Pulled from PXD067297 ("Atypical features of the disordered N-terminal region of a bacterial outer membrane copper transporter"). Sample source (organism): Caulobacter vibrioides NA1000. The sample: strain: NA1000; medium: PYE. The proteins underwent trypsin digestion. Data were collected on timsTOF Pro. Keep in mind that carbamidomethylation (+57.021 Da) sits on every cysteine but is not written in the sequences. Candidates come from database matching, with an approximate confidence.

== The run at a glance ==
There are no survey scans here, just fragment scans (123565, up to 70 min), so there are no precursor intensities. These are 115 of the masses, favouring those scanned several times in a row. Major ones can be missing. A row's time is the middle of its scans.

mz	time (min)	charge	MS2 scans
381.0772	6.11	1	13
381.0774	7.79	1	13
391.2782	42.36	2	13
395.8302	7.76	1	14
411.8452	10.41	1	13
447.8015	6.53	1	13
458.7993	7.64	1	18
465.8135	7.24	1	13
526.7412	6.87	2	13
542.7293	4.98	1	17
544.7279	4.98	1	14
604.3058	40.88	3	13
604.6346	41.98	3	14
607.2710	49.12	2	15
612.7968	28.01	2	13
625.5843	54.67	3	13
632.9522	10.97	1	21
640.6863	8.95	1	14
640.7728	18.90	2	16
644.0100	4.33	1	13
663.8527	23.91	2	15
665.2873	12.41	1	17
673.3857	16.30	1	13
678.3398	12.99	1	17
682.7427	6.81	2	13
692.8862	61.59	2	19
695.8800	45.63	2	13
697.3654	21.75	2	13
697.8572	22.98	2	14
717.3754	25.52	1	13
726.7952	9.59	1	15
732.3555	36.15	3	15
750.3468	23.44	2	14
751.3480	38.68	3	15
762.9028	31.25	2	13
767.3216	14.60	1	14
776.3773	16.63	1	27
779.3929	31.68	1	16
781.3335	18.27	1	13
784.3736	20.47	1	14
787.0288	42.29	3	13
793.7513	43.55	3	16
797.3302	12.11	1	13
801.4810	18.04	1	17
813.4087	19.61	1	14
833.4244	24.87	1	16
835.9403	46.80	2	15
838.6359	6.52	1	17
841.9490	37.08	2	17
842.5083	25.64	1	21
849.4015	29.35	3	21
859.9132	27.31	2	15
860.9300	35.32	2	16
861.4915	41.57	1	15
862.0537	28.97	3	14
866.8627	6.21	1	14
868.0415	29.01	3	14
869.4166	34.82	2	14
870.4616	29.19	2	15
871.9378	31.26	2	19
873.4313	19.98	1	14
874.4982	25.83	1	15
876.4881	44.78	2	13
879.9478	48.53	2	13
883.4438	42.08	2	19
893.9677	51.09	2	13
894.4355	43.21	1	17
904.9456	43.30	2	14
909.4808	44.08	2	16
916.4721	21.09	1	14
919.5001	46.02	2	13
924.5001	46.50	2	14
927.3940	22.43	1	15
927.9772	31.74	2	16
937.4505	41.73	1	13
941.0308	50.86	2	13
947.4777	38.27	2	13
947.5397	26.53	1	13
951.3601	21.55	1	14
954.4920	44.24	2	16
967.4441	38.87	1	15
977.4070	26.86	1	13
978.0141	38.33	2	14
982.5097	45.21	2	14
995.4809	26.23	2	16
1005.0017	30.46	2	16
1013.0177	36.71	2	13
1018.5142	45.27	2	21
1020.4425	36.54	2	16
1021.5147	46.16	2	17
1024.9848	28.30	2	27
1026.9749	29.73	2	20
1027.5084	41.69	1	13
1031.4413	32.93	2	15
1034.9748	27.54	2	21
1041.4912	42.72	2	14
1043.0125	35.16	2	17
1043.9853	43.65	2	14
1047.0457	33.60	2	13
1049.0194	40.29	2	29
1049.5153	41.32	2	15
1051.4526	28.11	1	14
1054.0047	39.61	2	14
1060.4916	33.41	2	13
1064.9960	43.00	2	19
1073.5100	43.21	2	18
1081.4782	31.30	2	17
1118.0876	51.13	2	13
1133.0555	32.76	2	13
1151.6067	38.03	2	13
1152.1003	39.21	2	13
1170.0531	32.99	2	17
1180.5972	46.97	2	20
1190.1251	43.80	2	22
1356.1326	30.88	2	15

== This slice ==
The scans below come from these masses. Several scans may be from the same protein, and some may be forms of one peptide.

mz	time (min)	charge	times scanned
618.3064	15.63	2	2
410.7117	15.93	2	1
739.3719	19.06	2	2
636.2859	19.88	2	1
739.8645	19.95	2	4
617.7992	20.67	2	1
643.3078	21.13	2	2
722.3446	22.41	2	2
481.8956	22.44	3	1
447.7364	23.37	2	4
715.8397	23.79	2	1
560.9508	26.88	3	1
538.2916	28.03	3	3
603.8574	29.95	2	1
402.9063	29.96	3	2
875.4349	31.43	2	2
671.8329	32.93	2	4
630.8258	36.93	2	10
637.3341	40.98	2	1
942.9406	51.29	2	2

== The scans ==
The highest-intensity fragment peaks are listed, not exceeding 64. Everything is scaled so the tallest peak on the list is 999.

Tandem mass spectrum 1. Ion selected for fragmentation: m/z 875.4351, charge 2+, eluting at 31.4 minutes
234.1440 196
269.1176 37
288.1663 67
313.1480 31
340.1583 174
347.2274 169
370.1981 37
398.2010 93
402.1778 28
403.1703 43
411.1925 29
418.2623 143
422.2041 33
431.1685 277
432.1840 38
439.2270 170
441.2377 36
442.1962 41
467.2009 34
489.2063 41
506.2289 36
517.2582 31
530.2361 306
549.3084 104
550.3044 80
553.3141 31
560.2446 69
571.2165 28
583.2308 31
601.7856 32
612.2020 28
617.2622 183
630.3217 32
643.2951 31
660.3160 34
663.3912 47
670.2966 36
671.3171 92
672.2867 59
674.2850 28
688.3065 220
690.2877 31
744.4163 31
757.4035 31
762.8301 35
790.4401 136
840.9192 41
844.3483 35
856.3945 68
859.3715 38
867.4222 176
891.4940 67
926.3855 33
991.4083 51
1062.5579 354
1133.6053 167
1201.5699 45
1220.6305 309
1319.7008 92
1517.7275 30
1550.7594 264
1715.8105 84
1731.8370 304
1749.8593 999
Fragment matches: 234.1440 y2 | 347.2274 y3 | 418.2623 y4 | 549.3084 y5 | 790.4401 y8 | 891.4940 y9 | 1062.5579 y11 | 1133.6053 y12 | 1220.6305 y13 | 1319.7008 y14 | 1550.7594 y16 | 431.1685 b4 | 530.2361 b5 | 617.2622 b6 | 688.3065 b7 | 859.3715 b9 | 1201.5699 b13 | 670.2966 b7-H2O | 660.3160 a7 | 1749.8593 p
First choice: AQACVSAGNTGALMAISK, secure

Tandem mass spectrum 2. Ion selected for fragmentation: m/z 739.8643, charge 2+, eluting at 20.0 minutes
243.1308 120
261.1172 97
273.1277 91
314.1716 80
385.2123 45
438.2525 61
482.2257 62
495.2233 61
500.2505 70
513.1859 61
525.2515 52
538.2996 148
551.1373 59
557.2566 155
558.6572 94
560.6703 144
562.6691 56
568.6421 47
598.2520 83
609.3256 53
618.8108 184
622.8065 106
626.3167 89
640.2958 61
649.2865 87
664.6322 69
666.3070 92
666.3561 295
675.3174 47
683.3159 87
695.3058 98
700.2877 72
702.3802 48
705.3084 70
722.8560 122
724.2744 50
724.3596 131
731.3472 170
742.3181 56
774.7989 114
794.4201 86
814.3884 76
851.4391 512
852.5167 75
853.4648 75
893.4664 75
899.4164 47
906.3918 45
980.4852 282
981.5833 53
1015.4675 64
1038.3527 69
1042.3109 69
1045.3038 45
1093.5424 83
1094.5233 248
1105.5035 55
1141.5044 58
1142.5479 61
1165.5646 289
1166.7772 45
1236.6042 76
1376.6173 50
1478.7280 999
Fragment matches: 538.2996 y4 | 609.3256 y5 | 666.3561 y6 | 794.4201 y7 | 851.4391 y8 | 980.4852 y9 | 1094.5233 y10 | 1165.5646 y11 | 1236.6042 y12 | 618.8108 y12^2 | 683.3159 y13^2 | 243.1308 b2 | 314.1716 b3 | 385.2123 b4 | 482.2257 b5-NH3 | 731.3472 p-NH3^2 | 1478.7280 p
First choice: IEAANQ[Deamidated]GQGATVYR, secure

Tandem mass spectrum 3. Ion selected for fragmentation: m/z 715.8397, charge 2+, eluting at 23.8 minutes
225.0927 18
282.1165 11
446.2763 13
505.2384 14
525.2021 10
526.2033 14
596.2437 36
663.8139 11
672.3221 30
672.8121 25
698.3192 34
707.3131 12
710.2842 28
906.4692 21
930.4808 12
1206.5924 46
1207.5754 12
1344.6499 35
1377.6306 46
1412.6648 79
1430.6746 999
Fragment matches: 446.2763 y4 | 906.4692 y9 | 1206.5924 y13 | 672.3221 y14^2 | 282.1165 b3 | 525.2021 b6 | 596.2437 b7 | 710.2842 b8 | 663.8139 y14-NH3^2 | 1430.6746 p
First choice: SHGGADANGFASAIR, probable

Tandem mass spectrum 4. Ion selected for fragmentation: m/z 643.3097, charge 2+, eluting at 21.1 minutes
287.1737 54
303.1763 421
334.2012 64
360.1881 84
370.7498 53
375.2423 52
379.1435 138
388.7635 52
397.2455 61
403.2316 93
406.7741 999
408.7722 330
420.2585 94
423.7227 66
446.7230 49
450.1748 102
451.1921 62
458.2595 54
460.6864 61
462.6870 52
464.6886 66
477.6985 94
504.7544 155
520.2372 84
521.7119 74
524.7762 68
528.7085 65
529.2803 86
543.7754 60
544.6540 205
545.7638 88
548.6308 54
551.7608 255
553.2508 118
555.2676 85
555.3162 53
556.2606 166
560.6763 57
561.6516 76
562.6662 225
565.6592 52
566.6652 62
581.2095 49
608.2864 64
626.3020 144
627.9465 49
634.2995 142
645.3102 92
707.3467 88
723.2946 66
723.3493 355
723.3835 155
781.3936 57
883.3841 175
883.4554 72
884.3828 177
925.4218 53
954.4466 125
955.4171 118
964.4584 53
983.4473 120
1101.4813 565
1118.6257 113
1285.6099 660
Fragment matches: 303.1763 y2 | 555.2676 y4 | 626.3020 y5 | 723.3493 y6 | 883.3841 y7 | 1101.4813 y9 | 403.2316 b4 | 983.4473 b9 | 556.2606 b10^2 | 608.2864 y5-H2O | 375.2423 a4 | 634.2995 p-H2O^2 | 1285.6099 p | 379.1435 int(FAC) | 884.3828 y7 iso1
First choice: AIFACPAHDQR, secure

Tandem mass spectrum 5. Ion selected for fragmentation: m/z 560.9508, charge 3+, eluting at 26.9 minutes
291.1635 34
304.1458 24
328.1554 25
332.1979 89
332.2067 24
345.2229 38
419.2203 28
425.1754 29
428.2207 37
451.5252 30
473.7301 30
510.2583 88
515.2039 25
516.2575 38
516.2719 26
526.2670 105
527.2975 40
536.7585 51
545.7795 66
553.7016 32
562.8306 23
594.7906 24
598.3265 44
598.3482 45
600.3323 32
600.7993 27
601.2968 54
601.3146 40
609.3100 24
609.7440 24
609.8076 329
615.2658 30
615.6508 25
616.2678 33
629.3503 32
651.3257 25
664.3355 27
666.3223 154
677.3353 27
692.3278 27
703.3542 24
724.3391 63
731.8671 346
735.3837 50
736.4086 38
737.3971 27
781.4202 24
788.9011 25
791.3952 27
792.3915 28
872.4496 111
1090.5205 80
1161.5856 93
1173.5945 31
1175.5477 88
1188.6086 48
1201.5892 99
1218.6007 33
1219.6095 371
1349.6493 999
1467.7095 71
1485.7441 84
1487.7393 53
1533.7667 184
Fragment matches: 291.1635 y3 | 428.2207 y4 | 527.2975 y5 | 598.3265 y6 | 735.3837 y7 | 872.4496 y8 | 510.2583 y9^2 | 545.7795 y10^2 | 1161.5856 y11 | 1218.6007 y12 | 609.8076 y12^2 | 1349.6493 y13 | 731.8671 y14^2 | 1533.7667 y15 | 332.1979 b3 | 473.7301 b9^2 | 724.3391 b14^2 | 1201.5892 y12-NH3 | 600.7993 y12-H2O^2 | 601.2968 y12-NH3^2 | 666.3223 y13-H2O^2 | 791.3952 b8-H2O | 792.3915 b8-H2O iso1
First choice: FAIMGAAFHHAVHGSK, secure

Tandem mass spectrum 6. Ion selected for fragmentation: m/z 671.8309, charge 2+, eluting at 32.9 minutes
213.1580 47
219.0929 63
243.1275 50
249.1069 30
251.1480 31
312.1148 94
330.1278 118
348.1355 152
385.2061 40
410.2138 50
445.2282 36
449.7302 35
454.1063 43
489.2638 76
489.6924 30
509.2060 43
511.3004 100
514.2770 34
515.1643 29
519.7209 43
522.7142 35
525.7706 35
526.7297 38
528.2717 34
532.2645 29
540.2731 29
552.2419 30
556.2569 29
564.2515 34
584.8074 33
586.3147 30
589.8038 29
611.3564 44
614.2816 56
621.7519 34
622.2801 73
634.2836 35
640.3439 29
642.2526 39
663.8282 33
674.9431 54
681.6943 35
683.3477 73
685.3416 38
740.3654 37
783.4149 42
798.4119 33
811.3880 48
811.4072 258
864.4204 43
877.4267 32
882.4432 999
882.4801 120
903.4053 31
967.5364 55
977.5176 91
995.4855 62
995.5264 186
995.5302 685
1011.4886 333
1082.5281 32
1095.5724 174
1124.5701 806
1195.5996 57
Fragment matches: 348.1355 y3 | 532.2645 y5 | 1082.5281 y11 | 511.3004 b4 | 683.3477 b6 | 740.3654 b7 | 811.4072 b8 | 882.4432 b9 | 995.5302 b10 | 1124.5701 b11 | 1195.5996 b12 | 330.1278 y3-H2O | 864.4204 b9-H2O | 977.5176 b10-H2O | 489.2638 b10-H2O^2 | 783.4149 a8 | 967.5364 a10 | 251.1480 int(LH) | 385.2061 int(AAIE)
First choice: FLLHGDGAAIEAE, secure

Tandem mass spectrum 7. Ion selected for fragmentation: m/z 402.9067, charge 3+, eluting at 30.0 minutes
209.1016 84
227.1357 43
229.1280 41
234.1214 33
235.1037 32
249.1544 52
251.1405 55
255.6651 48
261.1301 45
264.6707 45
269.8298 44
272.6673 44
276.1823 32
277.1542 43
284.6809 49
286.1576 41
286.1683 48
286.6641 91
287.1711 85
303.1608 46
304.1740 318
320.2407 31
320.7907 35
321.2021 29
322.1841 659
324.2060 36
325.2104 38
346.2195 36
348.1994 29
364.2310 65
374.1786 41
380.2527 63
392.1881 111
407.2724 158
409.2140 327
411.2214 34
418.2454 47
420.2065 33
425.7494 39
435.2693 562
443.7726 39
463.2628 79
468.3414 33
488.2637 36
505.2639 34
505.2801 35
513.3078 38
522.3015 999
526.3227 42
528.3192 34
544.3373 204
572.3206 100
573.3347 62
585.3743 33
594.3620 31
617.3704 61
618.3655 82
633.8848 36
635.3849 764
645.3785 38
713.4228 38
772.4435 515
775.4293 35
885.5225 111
Fragment matches: 409.2140 y3 | 522.3015 y4 | 635.3849 y5 | 772.4435 y6 | 885.5225 y7 | 209.1016 b2 | 322.1841 b3 | 435.2693 b4 | 572.3206 b5 | 286.6641 b5^2 | 229.1280 y2-NH3 | 392.1881 y3-NH3 | 505.2801 y4-NH3 | 618.3655 y5-NH3 | 304.1740 b3-H2O | 407.2724 a4 | 235.1037 int(YA) | 277.1542 int(LY) | 364.2310 int(ILH)
First choice: HAILHLLYAR, secure

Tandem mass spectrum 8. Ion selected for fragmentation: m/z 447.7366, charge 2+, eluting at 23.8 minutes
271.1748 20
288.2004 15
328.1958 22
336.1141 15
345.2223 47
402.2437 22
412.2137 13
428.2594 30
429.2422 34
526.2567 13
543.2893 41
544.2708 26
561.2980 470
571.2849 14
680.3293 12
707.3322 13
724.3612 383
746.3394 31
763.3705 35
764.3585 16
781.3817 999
Fragment matches: 288.2004 y2 | 345.2223 y3 | 561.2980 y5 | 724.3612 y6 | 781.3817 y7 | 271.1748 y2-NH3 | 328.1958 y3-NH3 | 428.2594 y4-H2O | 429.2422 y4-NH3 | 543.2893 y5-H2O | 544.2708 y5-NH3 | 707.3322 y6-NH3 | 763.3705 y7-H2O | 764.3585 y7-NH3
First choice: LGYDTGLR, secure

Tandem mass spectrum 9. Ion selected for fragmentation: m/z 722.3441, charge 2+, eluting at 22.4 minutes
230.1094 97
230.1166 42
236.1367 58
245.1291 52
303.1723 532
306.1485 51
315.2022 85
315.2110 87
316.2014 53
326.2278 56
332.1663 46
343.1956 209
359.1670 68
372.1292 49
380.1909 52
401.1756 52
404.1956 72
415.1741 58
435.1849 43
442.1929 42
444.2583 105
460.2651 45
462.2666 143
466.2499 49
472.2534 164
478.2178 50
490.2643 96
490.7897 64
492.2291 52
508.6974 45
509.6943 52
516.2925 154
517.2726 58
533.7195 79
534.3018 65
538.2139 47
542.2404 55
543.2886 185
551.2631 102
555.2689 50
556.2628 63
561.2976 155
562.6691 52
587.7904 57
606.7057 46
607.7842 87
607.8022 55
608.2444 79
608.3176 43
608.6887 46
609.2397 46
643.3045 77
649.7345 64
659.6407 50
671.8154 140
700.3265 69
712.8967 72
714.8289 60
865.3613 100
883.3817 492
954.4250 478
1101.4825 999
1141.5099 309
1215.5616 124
Compared with scan 4, the neutral mass is about 158.07 Da heavier. Recurring here: that scan's y2, y4, y7 and y9. Moved by the same mass: scan 4's b4 to 561.2976 (b6 here), b9 to 1141.5099 (b11 here).
Fragment matches: 303.1723 y2 | 555.2689 y4 | 883.3817 y7 | 442.1929 y7^2 | 954.4250 y8 | 1101.4825 y9 | 607.7842 y10^2 | 643.3045 y11^2 | 671.8154 y12^2 | 230.1166 b3 | 343.1956 b4 | 490.2643 b5 | 561.2976 b6 | 1141.5099 b11 | 401.1756 y3-NH3 | 865.3613 y7-H2O | 542.2404 y9-H2O^2 | 472.2534 b5-H2O | 543.2886 b6-H2O | 315.2022 a4 | 462.2666 a5
First choice: TGAIFACPAHDQR, secure

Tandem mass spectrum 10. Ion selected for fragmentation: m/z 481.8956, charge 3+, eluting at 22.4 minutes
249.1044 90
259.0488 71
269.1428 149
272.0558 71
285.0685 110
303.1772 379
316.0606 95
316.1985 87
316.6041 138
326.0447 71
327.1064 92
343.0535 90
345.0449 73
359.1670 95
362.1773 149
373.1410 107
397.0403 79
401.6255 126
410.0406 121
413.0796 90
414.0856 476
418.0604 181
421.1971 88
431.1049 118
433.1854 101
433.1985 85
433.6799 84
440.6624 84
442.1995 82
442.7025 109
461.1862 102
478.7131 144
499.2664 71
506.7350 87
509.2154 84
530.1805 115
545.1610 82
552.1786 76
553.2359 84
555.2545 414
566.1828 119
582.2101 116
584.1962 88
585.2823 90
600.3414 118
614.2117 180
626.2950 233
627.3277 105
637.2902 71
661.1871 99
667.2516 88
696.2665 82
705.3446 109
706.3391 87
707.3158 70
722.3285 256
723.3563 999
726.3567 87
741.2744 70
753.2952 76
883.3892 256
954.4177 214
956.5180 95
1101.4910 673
The same neutral mass as scan 9, at another charge and at about the same time. Recurring here: scan 9's y2, y7, y7^2, y8 and y9.
Fragment matches: 303.1772 y2 | 555.2545 y4 | 626.2950 y5 | 723.3563 y6 | 362.1773 y6^2 | 883.3892 y7 | 442.1995 y7^2 | 954.4177 y8 | 1101.4910 y9 | 705.3446 y6-H2O | 706.3391 y6-NH3 | 433.1854 y7-H2O^2 | 433.6799 y7-NH3^2
First choice: TGAIFACPAHDQR, secure

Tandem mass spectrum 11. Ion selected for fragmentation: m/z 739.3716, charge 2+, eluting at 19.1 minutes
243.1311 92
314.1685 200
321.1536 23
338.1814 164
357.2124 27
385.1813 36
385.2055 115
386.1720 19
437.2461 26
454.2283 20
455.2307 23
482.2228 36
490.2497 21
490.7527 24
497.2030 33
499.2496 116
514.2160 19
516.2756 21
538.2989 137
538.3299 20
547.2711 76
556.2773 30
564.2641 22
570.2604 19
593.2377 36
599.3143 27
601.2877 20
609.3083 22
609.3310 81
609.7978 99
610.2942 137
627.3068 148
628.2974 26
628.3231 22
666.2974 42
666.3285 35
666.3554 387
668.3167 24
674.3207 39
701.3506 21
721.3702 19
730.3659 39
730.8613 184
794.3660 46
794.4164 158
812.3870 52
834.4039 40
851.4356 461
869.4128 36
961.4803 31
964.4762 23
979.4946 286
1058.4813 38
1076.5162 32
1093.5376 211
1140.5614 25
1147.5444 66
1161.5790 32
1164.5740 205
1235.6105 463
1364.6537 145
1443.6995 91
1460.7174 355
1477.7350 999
Against scan 2, this peptide measures about 0.99 Da lighter. Recurring here: that scan's b2, b3, b4, y4, y5, y6, y7 and y8. Shifted by that mass: scan 2's y9 to 979.4946, y10 to 1093.5376, y11 to 1164.5740, y12 to 1235.6105.
Fragment matches: 338.1814 y2 | 437.2461 y3 | 538.2989 y4 | 609.3310 y5 | 666.3554 y6 | 794.4164 y7 | 851.4356 y8 | 979.4946 y9 | 490.2497 y9^2 | 1093.5376 y10 | 547.2711 y10^2 | 1164.5740 y11 | 1235.6105 y12 | 1364.6537 y13 | 243.1311 b2 | 314.1685 b3 | 385.2055 b4 | 499.2496 b5 | 627.3068 b6 | 812.3870 b8 | 869.4128 b9 | 1140.5614 b12 | 321.1536 y2-NH3 | 834.4039 y8-NH3 | 961.4803 y9-H2O | 1076.5162 y10-NH3 | 1147.5444 y11-NH3 | 609.7978 y12-NH3^2 | 674.3207 y13-NH3^2 | 482.2228 b5-NH3 | 357.2124 a4 | 599.3143 a6 | 730.3659 p-H2O^2 | 730.8613 p-NH3^2 | 1477.7350 p | 385.1813 int(AANQ) | 490.7527 y9^2 iso1 | 610.2942 y12-NH3^2 iso1
First choice: IEAANQGQGATVYR, secure

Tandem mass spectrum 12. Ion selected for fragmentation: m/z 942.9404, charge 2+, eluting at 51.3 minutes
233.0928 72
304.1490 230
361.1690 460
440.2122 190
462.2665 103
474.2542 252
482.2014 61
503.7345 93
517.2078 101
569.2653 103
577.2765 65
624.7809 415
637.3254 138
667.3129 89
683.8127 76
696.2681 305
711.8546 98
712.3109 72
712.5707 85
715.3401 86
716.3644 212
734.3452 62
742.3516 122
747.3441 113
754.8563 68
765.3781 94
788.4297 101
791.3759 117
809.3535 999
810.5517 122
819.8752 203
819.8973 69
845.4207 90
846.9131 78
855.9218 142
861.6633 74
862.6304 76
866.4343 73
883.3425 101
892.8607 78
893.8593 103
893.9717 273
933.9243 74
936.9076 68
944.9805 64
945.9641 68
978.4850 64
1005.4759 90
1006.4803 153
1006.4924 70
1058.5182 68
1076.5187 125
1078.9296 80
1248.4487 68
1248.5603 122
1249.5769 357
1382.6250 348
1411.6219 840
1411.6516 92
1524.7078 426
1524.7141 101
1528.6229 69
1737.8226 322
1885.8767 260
Fragment matches: 304.1490 y3 | 361.1690 y4 | 474.2542 y5 | 637.3254 y6 | 765.3781 y7 | 1076.5187 y10 | 696.2681 b6 | 809.3535 b7 | 1005.4759 b9 | 1248.5603 b11 | 624.7809 b11^2 | 1411.6219 b12 | 1524.7141 b13 | 791.3759 b14^2 | 819.8752 b15^2 | 1737.8226 b16 | 1058.5182 y10-H2O | 933.9243 p-H2O^2 | 440.2122 int(PVDQ)
First choice: DAADHWLPVDQYIGGVE, secure

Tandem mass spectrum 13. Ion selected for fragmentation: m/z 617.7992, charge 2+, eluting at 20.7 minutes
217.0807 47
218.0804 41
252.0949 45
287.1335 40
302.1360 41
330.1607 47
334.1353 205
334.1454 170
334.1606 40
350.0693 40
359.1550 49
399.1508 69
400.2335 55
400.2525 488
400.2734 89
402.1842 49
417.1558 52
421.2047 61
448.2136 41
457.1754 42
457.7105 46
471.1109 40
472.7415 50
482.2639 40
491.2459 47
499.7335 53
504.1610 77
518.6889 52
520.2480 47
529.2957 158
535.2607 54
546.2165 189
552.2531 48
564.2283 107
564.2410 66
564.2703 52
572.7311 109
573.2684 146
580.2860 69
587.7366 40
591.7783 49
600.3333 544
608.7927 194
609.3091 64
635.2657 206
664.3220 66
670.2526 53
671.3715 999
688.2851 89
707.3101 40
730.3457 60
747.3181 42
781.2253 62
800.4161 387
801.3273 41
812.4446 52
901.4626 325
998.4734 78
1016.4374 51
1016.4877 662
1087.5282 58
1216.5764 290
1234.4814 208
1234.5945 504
Fragment matches: 400.2525 y4 | 529.2957 y5 | 600.3333 y6 | 671.3715 y7 | 800.4161 y8 | 901.4626 y9 | 1016.4877 y10 | 1087.5282 y11 | 334.1353 b3 | 564.2283 b5 | 635.2657 b6 | 998.4734 y10-H2O | 535.2607 y11-H2O^2 | 546.2165 b5-H2O | 688.2851 b7-H2O | 608.7927 p-H2O^2 | 1234.5945 p | 217.0807 int(DT) | 302.1360 int(TQ[Deamidated]A)
First choice: FADTQ[Deamidated]AAEPVGK, secure

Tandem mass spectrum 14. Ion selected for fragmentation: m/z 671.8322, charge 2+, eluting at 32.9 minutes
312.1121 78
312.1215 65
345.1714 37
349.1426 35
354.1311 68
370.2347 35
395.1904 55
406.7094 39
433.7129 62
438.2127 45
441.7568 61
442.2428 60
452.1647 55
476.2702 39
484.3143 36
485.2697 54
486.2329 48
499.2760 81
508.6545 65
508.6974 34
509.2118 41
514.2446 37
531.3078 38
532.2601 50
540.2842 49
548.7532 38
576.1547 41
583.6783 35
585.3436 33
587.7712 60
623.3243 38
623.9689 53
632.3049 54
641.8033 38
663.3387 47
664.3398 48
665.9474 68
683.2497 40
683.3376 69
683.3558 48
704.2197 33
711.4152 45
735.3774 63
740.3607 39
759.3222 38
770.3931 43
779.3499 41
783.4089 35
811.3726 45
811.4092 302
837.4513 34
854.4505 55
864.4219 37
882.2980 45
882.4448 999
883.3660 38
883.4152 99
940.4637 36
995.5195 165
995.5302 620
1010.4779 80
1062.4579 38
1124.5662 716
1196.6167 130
Same precursor as scan 6 and at about the same time. Recurring here: that scan's b6, b8, b9, b10, b11 and y5.
Fragment matches: 532.2601 y5 | 683.3558 b6 | 811.4092 b8 | 882.4448 b9 | 995.5302 b10 | 1124.5662 b11 | 514.2446 y5-H2O | 783.4089 a8 | 854.4505 a9
First choice: FLLHGDGAAIEAE, secure

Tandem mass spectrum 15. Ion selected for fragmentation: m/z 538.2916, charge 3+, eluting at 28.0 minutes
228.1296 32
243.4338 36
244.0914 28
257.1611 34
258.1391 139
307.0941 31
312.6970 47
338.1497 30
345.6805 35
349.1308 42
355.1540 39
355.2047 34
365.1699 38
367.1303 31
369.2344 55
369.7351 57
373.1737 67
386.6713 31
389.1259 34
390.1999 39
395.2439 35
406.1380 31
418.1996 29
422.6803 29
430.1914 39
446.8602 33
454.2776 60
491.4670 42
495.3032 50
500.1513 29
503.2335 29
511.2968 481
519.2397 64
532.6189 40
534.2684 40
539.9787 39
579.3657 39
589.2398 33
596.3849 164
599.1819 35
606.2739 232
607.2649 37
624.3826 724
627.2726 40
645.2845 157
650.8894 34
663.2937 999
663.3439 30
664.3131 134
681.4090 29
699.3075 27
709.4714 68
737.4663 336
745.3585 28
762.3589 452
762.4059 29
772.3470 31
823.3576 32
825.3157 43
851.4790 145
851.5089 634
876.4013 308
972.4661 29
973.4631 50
Fragment matches: 390.1999 y3 | 519.2397 y4 | 606.2739 y5 | 663.2937 y6 | 762.3589 y7 | 876.4013 y8 | 355.2047 b3 | 454.2776 b4 | 511.2968 b5 | 624.3826 b6 | 312.6970 b6^2 | 737.4663 b7 | 369.2344 b7^2 | 851.5089 b8 | 257.1611 y2-H2O | 373.1737 y3-NH3 | 589.2398 y5-NH3 | 645.2845 y6-H2O | 430.1914 y8-NH3^2 | 972.4661 y9-NH3 | 495.3032 b10-H2O^2 | 596.3849 a6 | 709.4714 a7 | 532.6189 p-NH3^3 | 244.0914 int(DQ)
First choice: RPTVGLLNVGSEDQK, secure

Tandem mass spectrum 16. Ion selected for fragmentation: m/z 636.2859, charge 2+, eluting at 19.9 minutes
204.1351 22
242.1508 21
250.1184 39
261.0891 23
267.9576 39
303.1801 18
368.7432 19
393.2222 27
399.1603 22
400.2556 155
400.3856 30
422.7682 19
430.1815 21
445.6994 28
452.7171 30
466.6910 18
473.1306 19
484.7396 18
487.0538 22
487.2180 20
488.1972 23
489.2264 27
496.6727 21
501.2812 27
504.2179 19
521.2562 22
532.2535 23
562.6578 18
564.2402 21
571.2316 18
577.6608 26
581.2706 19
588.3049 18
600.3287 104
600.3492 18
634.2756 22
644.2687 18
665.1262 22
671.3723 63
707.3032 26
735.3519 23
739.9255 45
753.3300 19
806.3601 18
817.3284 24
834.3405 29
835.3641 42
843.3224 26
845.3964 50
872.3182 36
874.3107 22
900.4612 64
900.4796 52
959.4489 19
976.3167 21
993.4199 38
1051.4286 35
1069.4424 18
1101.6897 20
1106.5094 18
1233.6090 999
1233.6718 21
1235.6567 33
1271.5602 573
Fragment matches: none made
First choice: no reliable match

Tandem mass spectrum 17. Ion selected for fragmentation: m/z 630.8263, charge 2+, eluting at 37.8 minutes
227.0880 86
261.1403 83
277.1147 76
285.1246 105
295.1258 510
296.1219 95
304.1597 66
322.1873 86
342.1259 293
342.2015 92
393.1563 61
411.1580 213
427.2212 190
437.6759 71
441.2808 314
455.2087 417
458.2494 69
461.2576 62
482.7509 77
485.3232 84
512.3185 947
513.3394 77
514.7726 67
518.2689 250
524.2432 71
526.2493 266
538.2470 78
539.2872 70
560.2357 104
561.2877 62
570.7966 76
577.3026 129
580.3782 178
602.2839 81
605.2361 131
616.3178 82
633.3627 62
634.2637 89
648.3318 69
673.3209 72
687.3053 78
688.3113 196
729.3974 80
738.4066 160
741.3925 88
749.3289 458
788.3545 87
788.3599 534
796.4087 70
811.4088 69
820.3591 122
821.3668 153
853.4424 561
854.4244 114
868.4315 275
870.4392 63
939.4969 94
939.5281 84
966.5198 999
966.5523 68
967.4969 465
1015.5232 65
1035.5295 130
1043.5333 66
Fragment matches: 295.1258 y2 | 749.3289 y6 | 820.3591 y7 | 441.2808 b4 | 512.3185 b5 | 738.4066 b7 | 853.4424 b8 | 427.2212 b8^2 | 966.5198 b9 | 277.1147 y2-H2O | 634.2637 y5-H2O | 342.1259 int(PED) | 455.2087 int(PEDI)
First choice: KNVVAPEDIFE, secure

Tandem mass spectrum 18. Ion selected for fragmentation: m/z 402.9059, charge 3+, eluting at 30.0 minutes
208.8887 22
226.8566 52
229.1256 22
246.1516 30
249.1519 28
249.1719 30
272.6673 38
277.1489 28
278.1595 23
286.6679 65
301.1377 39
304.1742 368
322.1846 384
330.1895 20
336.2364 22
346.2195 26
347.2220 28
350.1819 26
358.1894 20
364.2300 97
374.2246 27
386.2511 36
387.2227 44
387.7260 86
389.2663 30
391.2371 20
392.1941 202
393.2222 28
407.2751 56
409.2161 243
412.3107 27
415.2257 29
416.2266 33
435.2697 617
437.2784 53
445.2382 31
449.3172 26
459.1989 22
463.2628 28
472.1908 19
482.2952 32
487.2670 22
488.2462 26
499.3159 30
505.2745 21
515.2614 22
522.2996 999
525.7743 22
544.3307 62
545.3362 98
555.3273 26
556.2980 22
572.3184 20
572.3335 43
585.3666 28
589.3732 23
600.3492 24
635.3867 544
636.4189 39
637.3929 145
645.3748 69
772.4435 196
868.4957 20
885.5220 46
Same precursor as scan 7 and at about the same time. Shared peaks include that scan's b4, b5, b5^2, y3, y4, y5, y6 and y7.
Fragment matches: 246.1516 y2 | 409.2161 y3 | 522.2996 y4 | 635.3867 y5 | 772.4435 y6 | 885.5220 y7 | 322.1846 b3 | 435.2697 b4 | 572.3335 b5 | 286.6679 b5^2 | 229.1256 y2-NH3 | 392.1941 y3-NH3 | 505.2745 y4-NH3 | 868.4957 y7-NH3 | 304.1742 b3-H2O | 407.2751 a4 | 544.3307 a5 | 364.2300 int(ILH)
First choice: HAILHLLYAR, secure

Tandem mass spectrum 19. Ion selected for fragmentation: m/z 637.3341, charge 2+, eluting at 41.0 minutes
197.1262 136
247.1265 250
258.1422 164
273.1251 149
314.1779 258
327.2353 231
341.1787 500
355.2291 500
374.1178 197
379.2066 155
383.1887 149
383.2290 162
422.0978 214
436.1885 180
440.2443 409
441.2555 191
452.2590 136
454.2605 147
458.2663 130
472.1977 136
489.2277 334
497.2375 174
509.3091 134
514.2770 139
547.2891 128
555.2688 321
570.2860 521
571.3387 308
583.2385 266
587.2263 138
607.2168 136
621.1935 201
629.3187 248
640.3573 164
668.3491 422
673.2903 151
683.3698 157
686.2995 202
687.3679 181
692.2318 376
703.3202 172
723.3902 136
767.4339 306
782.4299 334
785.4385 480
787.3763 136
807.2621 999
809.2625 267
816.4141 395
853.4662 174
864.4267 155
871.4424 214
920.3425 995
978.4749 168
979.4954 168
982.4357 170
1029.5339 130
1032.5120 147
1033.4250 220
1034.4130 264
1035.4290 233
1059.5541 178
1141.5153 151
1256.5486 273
Fragment matches: 247.1265 y2 | 489.2277 y5 | 703.3202 y7 | 816.4141 y8 | 258.1422 b3 | 458.2663 b5 | 571.3387 b6 | 785.4385 b8 | 472.1977 y5-NH3 | 570.2860 y6-H2O | 686.2995 y7-NH3 | 341.1787 b4-H2O | 440.2443 b5-H2O | 668.3491 b7-H2O | 767.4339 b8-H2O
First choice: GVTTVLDVGANVE, favoured

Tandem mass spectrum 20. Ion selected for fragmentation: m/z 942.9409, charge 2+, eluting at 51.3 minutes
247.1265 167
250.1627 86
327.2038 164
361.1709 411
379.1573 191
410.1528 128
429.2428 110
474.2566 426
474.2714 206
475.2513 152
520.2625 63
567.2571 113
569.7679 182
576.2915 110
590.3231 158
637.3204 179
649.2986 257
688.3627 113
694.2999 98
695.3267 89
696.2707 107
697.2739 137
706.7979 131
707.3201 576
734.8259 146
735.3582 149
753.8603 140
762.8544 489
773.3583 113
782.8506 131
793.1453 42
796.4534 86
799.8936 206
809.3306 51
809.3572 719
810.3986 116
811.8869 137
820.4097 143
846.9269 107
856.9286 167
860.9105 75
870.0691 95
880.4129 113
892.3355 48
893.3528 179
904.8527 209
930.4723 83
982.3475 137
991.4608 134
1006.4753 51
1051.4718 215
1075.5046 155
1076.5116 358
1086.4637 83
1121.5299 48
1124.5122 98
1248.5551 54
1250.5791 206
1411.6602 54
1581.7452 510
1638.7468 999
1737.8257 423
Same precursor as scan 12 and at about the same time. The peaks in common include that scan's b6, b7, b11, b16, y4, y5, y6 and y10.
Fragment matches: 247.1265 y2 | 361.1709 y4 | 474.2566 y5 | 637.3204 y6 | 880.4129 y8 | 1076.5116 y10 | 696.2707 b6 | 809.3572 b7 | 1248.5551 b11 | 762.8544 b13^2 | 1581.7452 b14 | 1638.7468 b15 | 1737.8257 b16 | 753.8603 b13-H2O^2 | 782.8506 b14-NH3^2 | 860.9105 b16-NH3^2 | 327.2038 int(IGGV)
First choice: DAADHWLPVDQYIGGVE, secure

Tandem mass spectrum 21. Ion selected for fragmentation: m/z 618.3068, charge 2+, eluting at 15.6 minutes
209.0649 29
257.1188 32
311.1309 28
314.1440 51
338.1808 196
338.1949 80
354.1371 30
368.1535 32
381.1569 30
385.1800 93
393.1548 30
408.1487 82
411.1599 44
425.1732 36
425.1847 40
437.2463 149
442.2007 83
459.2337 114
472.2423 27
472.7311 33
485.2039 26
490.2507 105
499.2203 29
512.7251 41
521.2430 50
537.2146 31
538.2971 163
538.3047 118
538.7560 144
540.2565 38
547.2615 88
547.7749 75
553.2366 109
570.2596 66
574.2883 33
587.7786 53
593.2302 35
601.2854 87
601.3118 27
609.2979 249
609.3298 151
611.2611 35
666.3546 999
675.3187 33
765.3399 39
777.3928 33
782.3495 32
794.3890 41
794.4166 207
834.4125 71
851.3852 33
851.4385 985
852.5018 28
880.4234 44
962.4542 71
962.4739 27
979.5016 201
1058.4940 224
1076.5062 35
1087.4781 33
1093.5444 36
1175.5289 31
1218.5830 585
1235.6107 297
Relative to scan 11, the neutral mass is about 242.13 Da lighter. Recurring here: that scan's y4, y5, y6, y7, y8, y9, y9^2 and y10. Shifted by that mass: scan 11's b6 to 385.1800 (b4 here), b8 to 570.2596 (b6 here).
Fragment matches: 338.1808 y2 | 437.2463 y3 | 538.2971 y4 | 609.3298 y5 | 666.3546 y6 | 794.4166 y7 | 851.4385 y8 | 979.5016 y9 | 490.2507 y9^2 | 1093.5444 y10 | 385.1800 b4 | 442.2007 b5 | 570.2596 b6 | 777.3928 y7-NH3 | 834.4125 y8-NH3 | 962.4739 y9-NH3 | 1076.5062 y10-NH3 | 538.7560 y10-NH3^2 | 574.2883 y11-NH3^2 | 368.1535 b4-NH3 | 425.1732 b5-NH3 | 553.2366 b6-NH3 | 782.3495 b9-NH3 | 880.4234 b10-H2O | 609.2979 p-H2O^2 | 1235.6107 p | 314.1440 int(ANQ)
First choice: AANQGQGATVYR, secure

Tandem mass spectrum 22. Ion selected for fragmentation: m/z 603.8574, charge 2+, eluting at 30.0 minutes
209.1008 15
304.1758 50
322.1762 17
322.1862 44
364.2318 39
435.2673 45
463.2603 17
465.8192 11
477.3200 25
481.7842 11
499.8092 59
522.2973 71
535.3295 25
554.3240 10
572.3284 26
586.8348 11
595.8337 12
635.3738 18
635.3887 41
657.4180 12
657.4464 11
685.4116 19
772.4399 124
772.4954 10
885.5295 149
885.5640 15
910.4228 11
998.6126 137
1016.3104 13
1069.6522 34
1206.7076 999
The same neutral mass as scan 7, in a different charge state and at about the same time. Recurring here: that scan's b2, b3, b4, b5, y4, y5, y6 and y7.
Fragment matches: 522.2973 y4 | 635.3887 y5 | 772.4399 y6 | 885.5295 y7 | 998.6126 y8 | 499.8092 y8^2 | 1069.6522 y9 | 535.3295 y9^2 | 209.1008 b2 | 322.1862 b3 | 435.2673 b4 | 572.3284 b5 | 685.4116 b6 | 304.1758 b3-H2O | 554.3240 b5-H2O | 657.4180 a6 | 1206.7076 p | 364.2318 int(ILH) | 477.3200 int(ILHL)
First choice: HAILHLLYAR, secure

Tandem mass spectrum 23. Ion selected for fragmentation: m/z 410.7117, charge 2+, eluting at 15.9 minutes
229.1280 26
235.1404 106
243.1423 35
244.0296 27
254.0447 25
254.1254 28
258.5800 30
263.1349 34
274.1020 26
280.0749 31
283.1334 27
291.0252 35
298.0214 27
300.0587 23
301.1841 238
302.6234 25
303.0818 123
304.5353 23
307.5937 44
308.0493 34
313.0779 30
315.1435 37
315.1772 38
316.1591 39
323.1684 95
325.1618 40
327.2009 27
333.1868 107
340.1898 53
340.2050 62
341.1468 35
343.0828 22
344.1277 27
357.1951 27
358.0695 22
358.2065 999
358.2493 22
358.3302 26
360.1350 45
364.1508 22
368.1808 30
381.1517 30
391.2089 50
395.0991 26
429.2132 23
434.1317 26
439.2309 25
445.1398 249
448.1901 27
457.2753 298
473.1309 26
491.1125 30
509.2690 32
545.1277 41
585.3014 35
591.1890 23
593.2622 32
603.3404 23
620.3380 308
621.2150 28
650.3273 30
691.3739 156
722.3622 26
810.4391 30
Fragment matches: 301.1841 y3 | 358.2065 y4 | 457.2753 y5 | 620.3380 y6 | 691.3739 y7 | 364.1508 b3
First choice: EAYVGPGK, secure

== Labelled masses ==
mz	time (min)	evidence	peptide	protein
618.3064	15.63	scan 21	AANQGQGATVYR	leuS
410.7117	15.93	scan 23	EAYVGPGK	leuS
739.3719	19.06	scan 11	IEAANQGQGATVYR	leuS
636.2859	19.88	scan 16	unlabelled	-
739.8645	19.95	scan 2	IEAANQ[Deamidated]GQGATVYR	leuS
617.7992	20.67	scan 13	FADTQ[Deamidated]AAEPVGK	leuS
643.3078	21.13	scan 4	AIFACPAHDQR	leuS
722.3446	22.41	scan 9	TGAIFACPAHDQR	leuS
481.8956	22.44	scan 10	TGAIFACPAHDQR	leuS
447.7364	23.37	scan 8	LGYDTGLR	leuS
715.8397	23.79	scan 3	SHGGADANGFASAIR	plsX
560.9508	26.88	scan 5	FAIMGAAFHHAVHGSK	plsX
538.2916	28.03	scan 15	RPTVGLLNVGSEDQK	plsX
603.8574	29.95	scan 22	HAILHLLYAR	leuS
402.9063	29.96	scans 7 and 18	HAILHLLYAR	leuS
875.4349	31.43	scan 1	AQACVSAGNTGALMAISK	plsX
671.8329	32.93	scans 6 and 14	FLLHGDGAAIEAE	plsX
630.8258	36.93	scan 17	KNVVAPEDIFE	leuS
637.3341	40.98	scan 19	GVTTVLDVGANVE (uncertain)	plsX, if the peptide is right
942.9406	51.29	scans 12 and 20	DAADHWLPVDQYIGGVE	leuS

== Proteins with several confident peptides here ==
- Scans 1, 3, 5, 6, 14 and 15: 5 peptides of Phosphate acyltransferase (plsX, Q9A8I5). These scans cover residues 37-49, 99-116, 160-190 and 301-315 of its 360 residues. Scan 19 may belong here too.
- Scans 2, 4, 7, 8, 9, 10, 11, 12, 13, 17, 18, 20, 21, 22 and 23: 10 peptides of Leucine--tRNA ligase (leuS, B8GW27). These scans cover residues 306-313, 338-350, 381-388, 411-424, 513-551 and 629-639 of its 861 residues.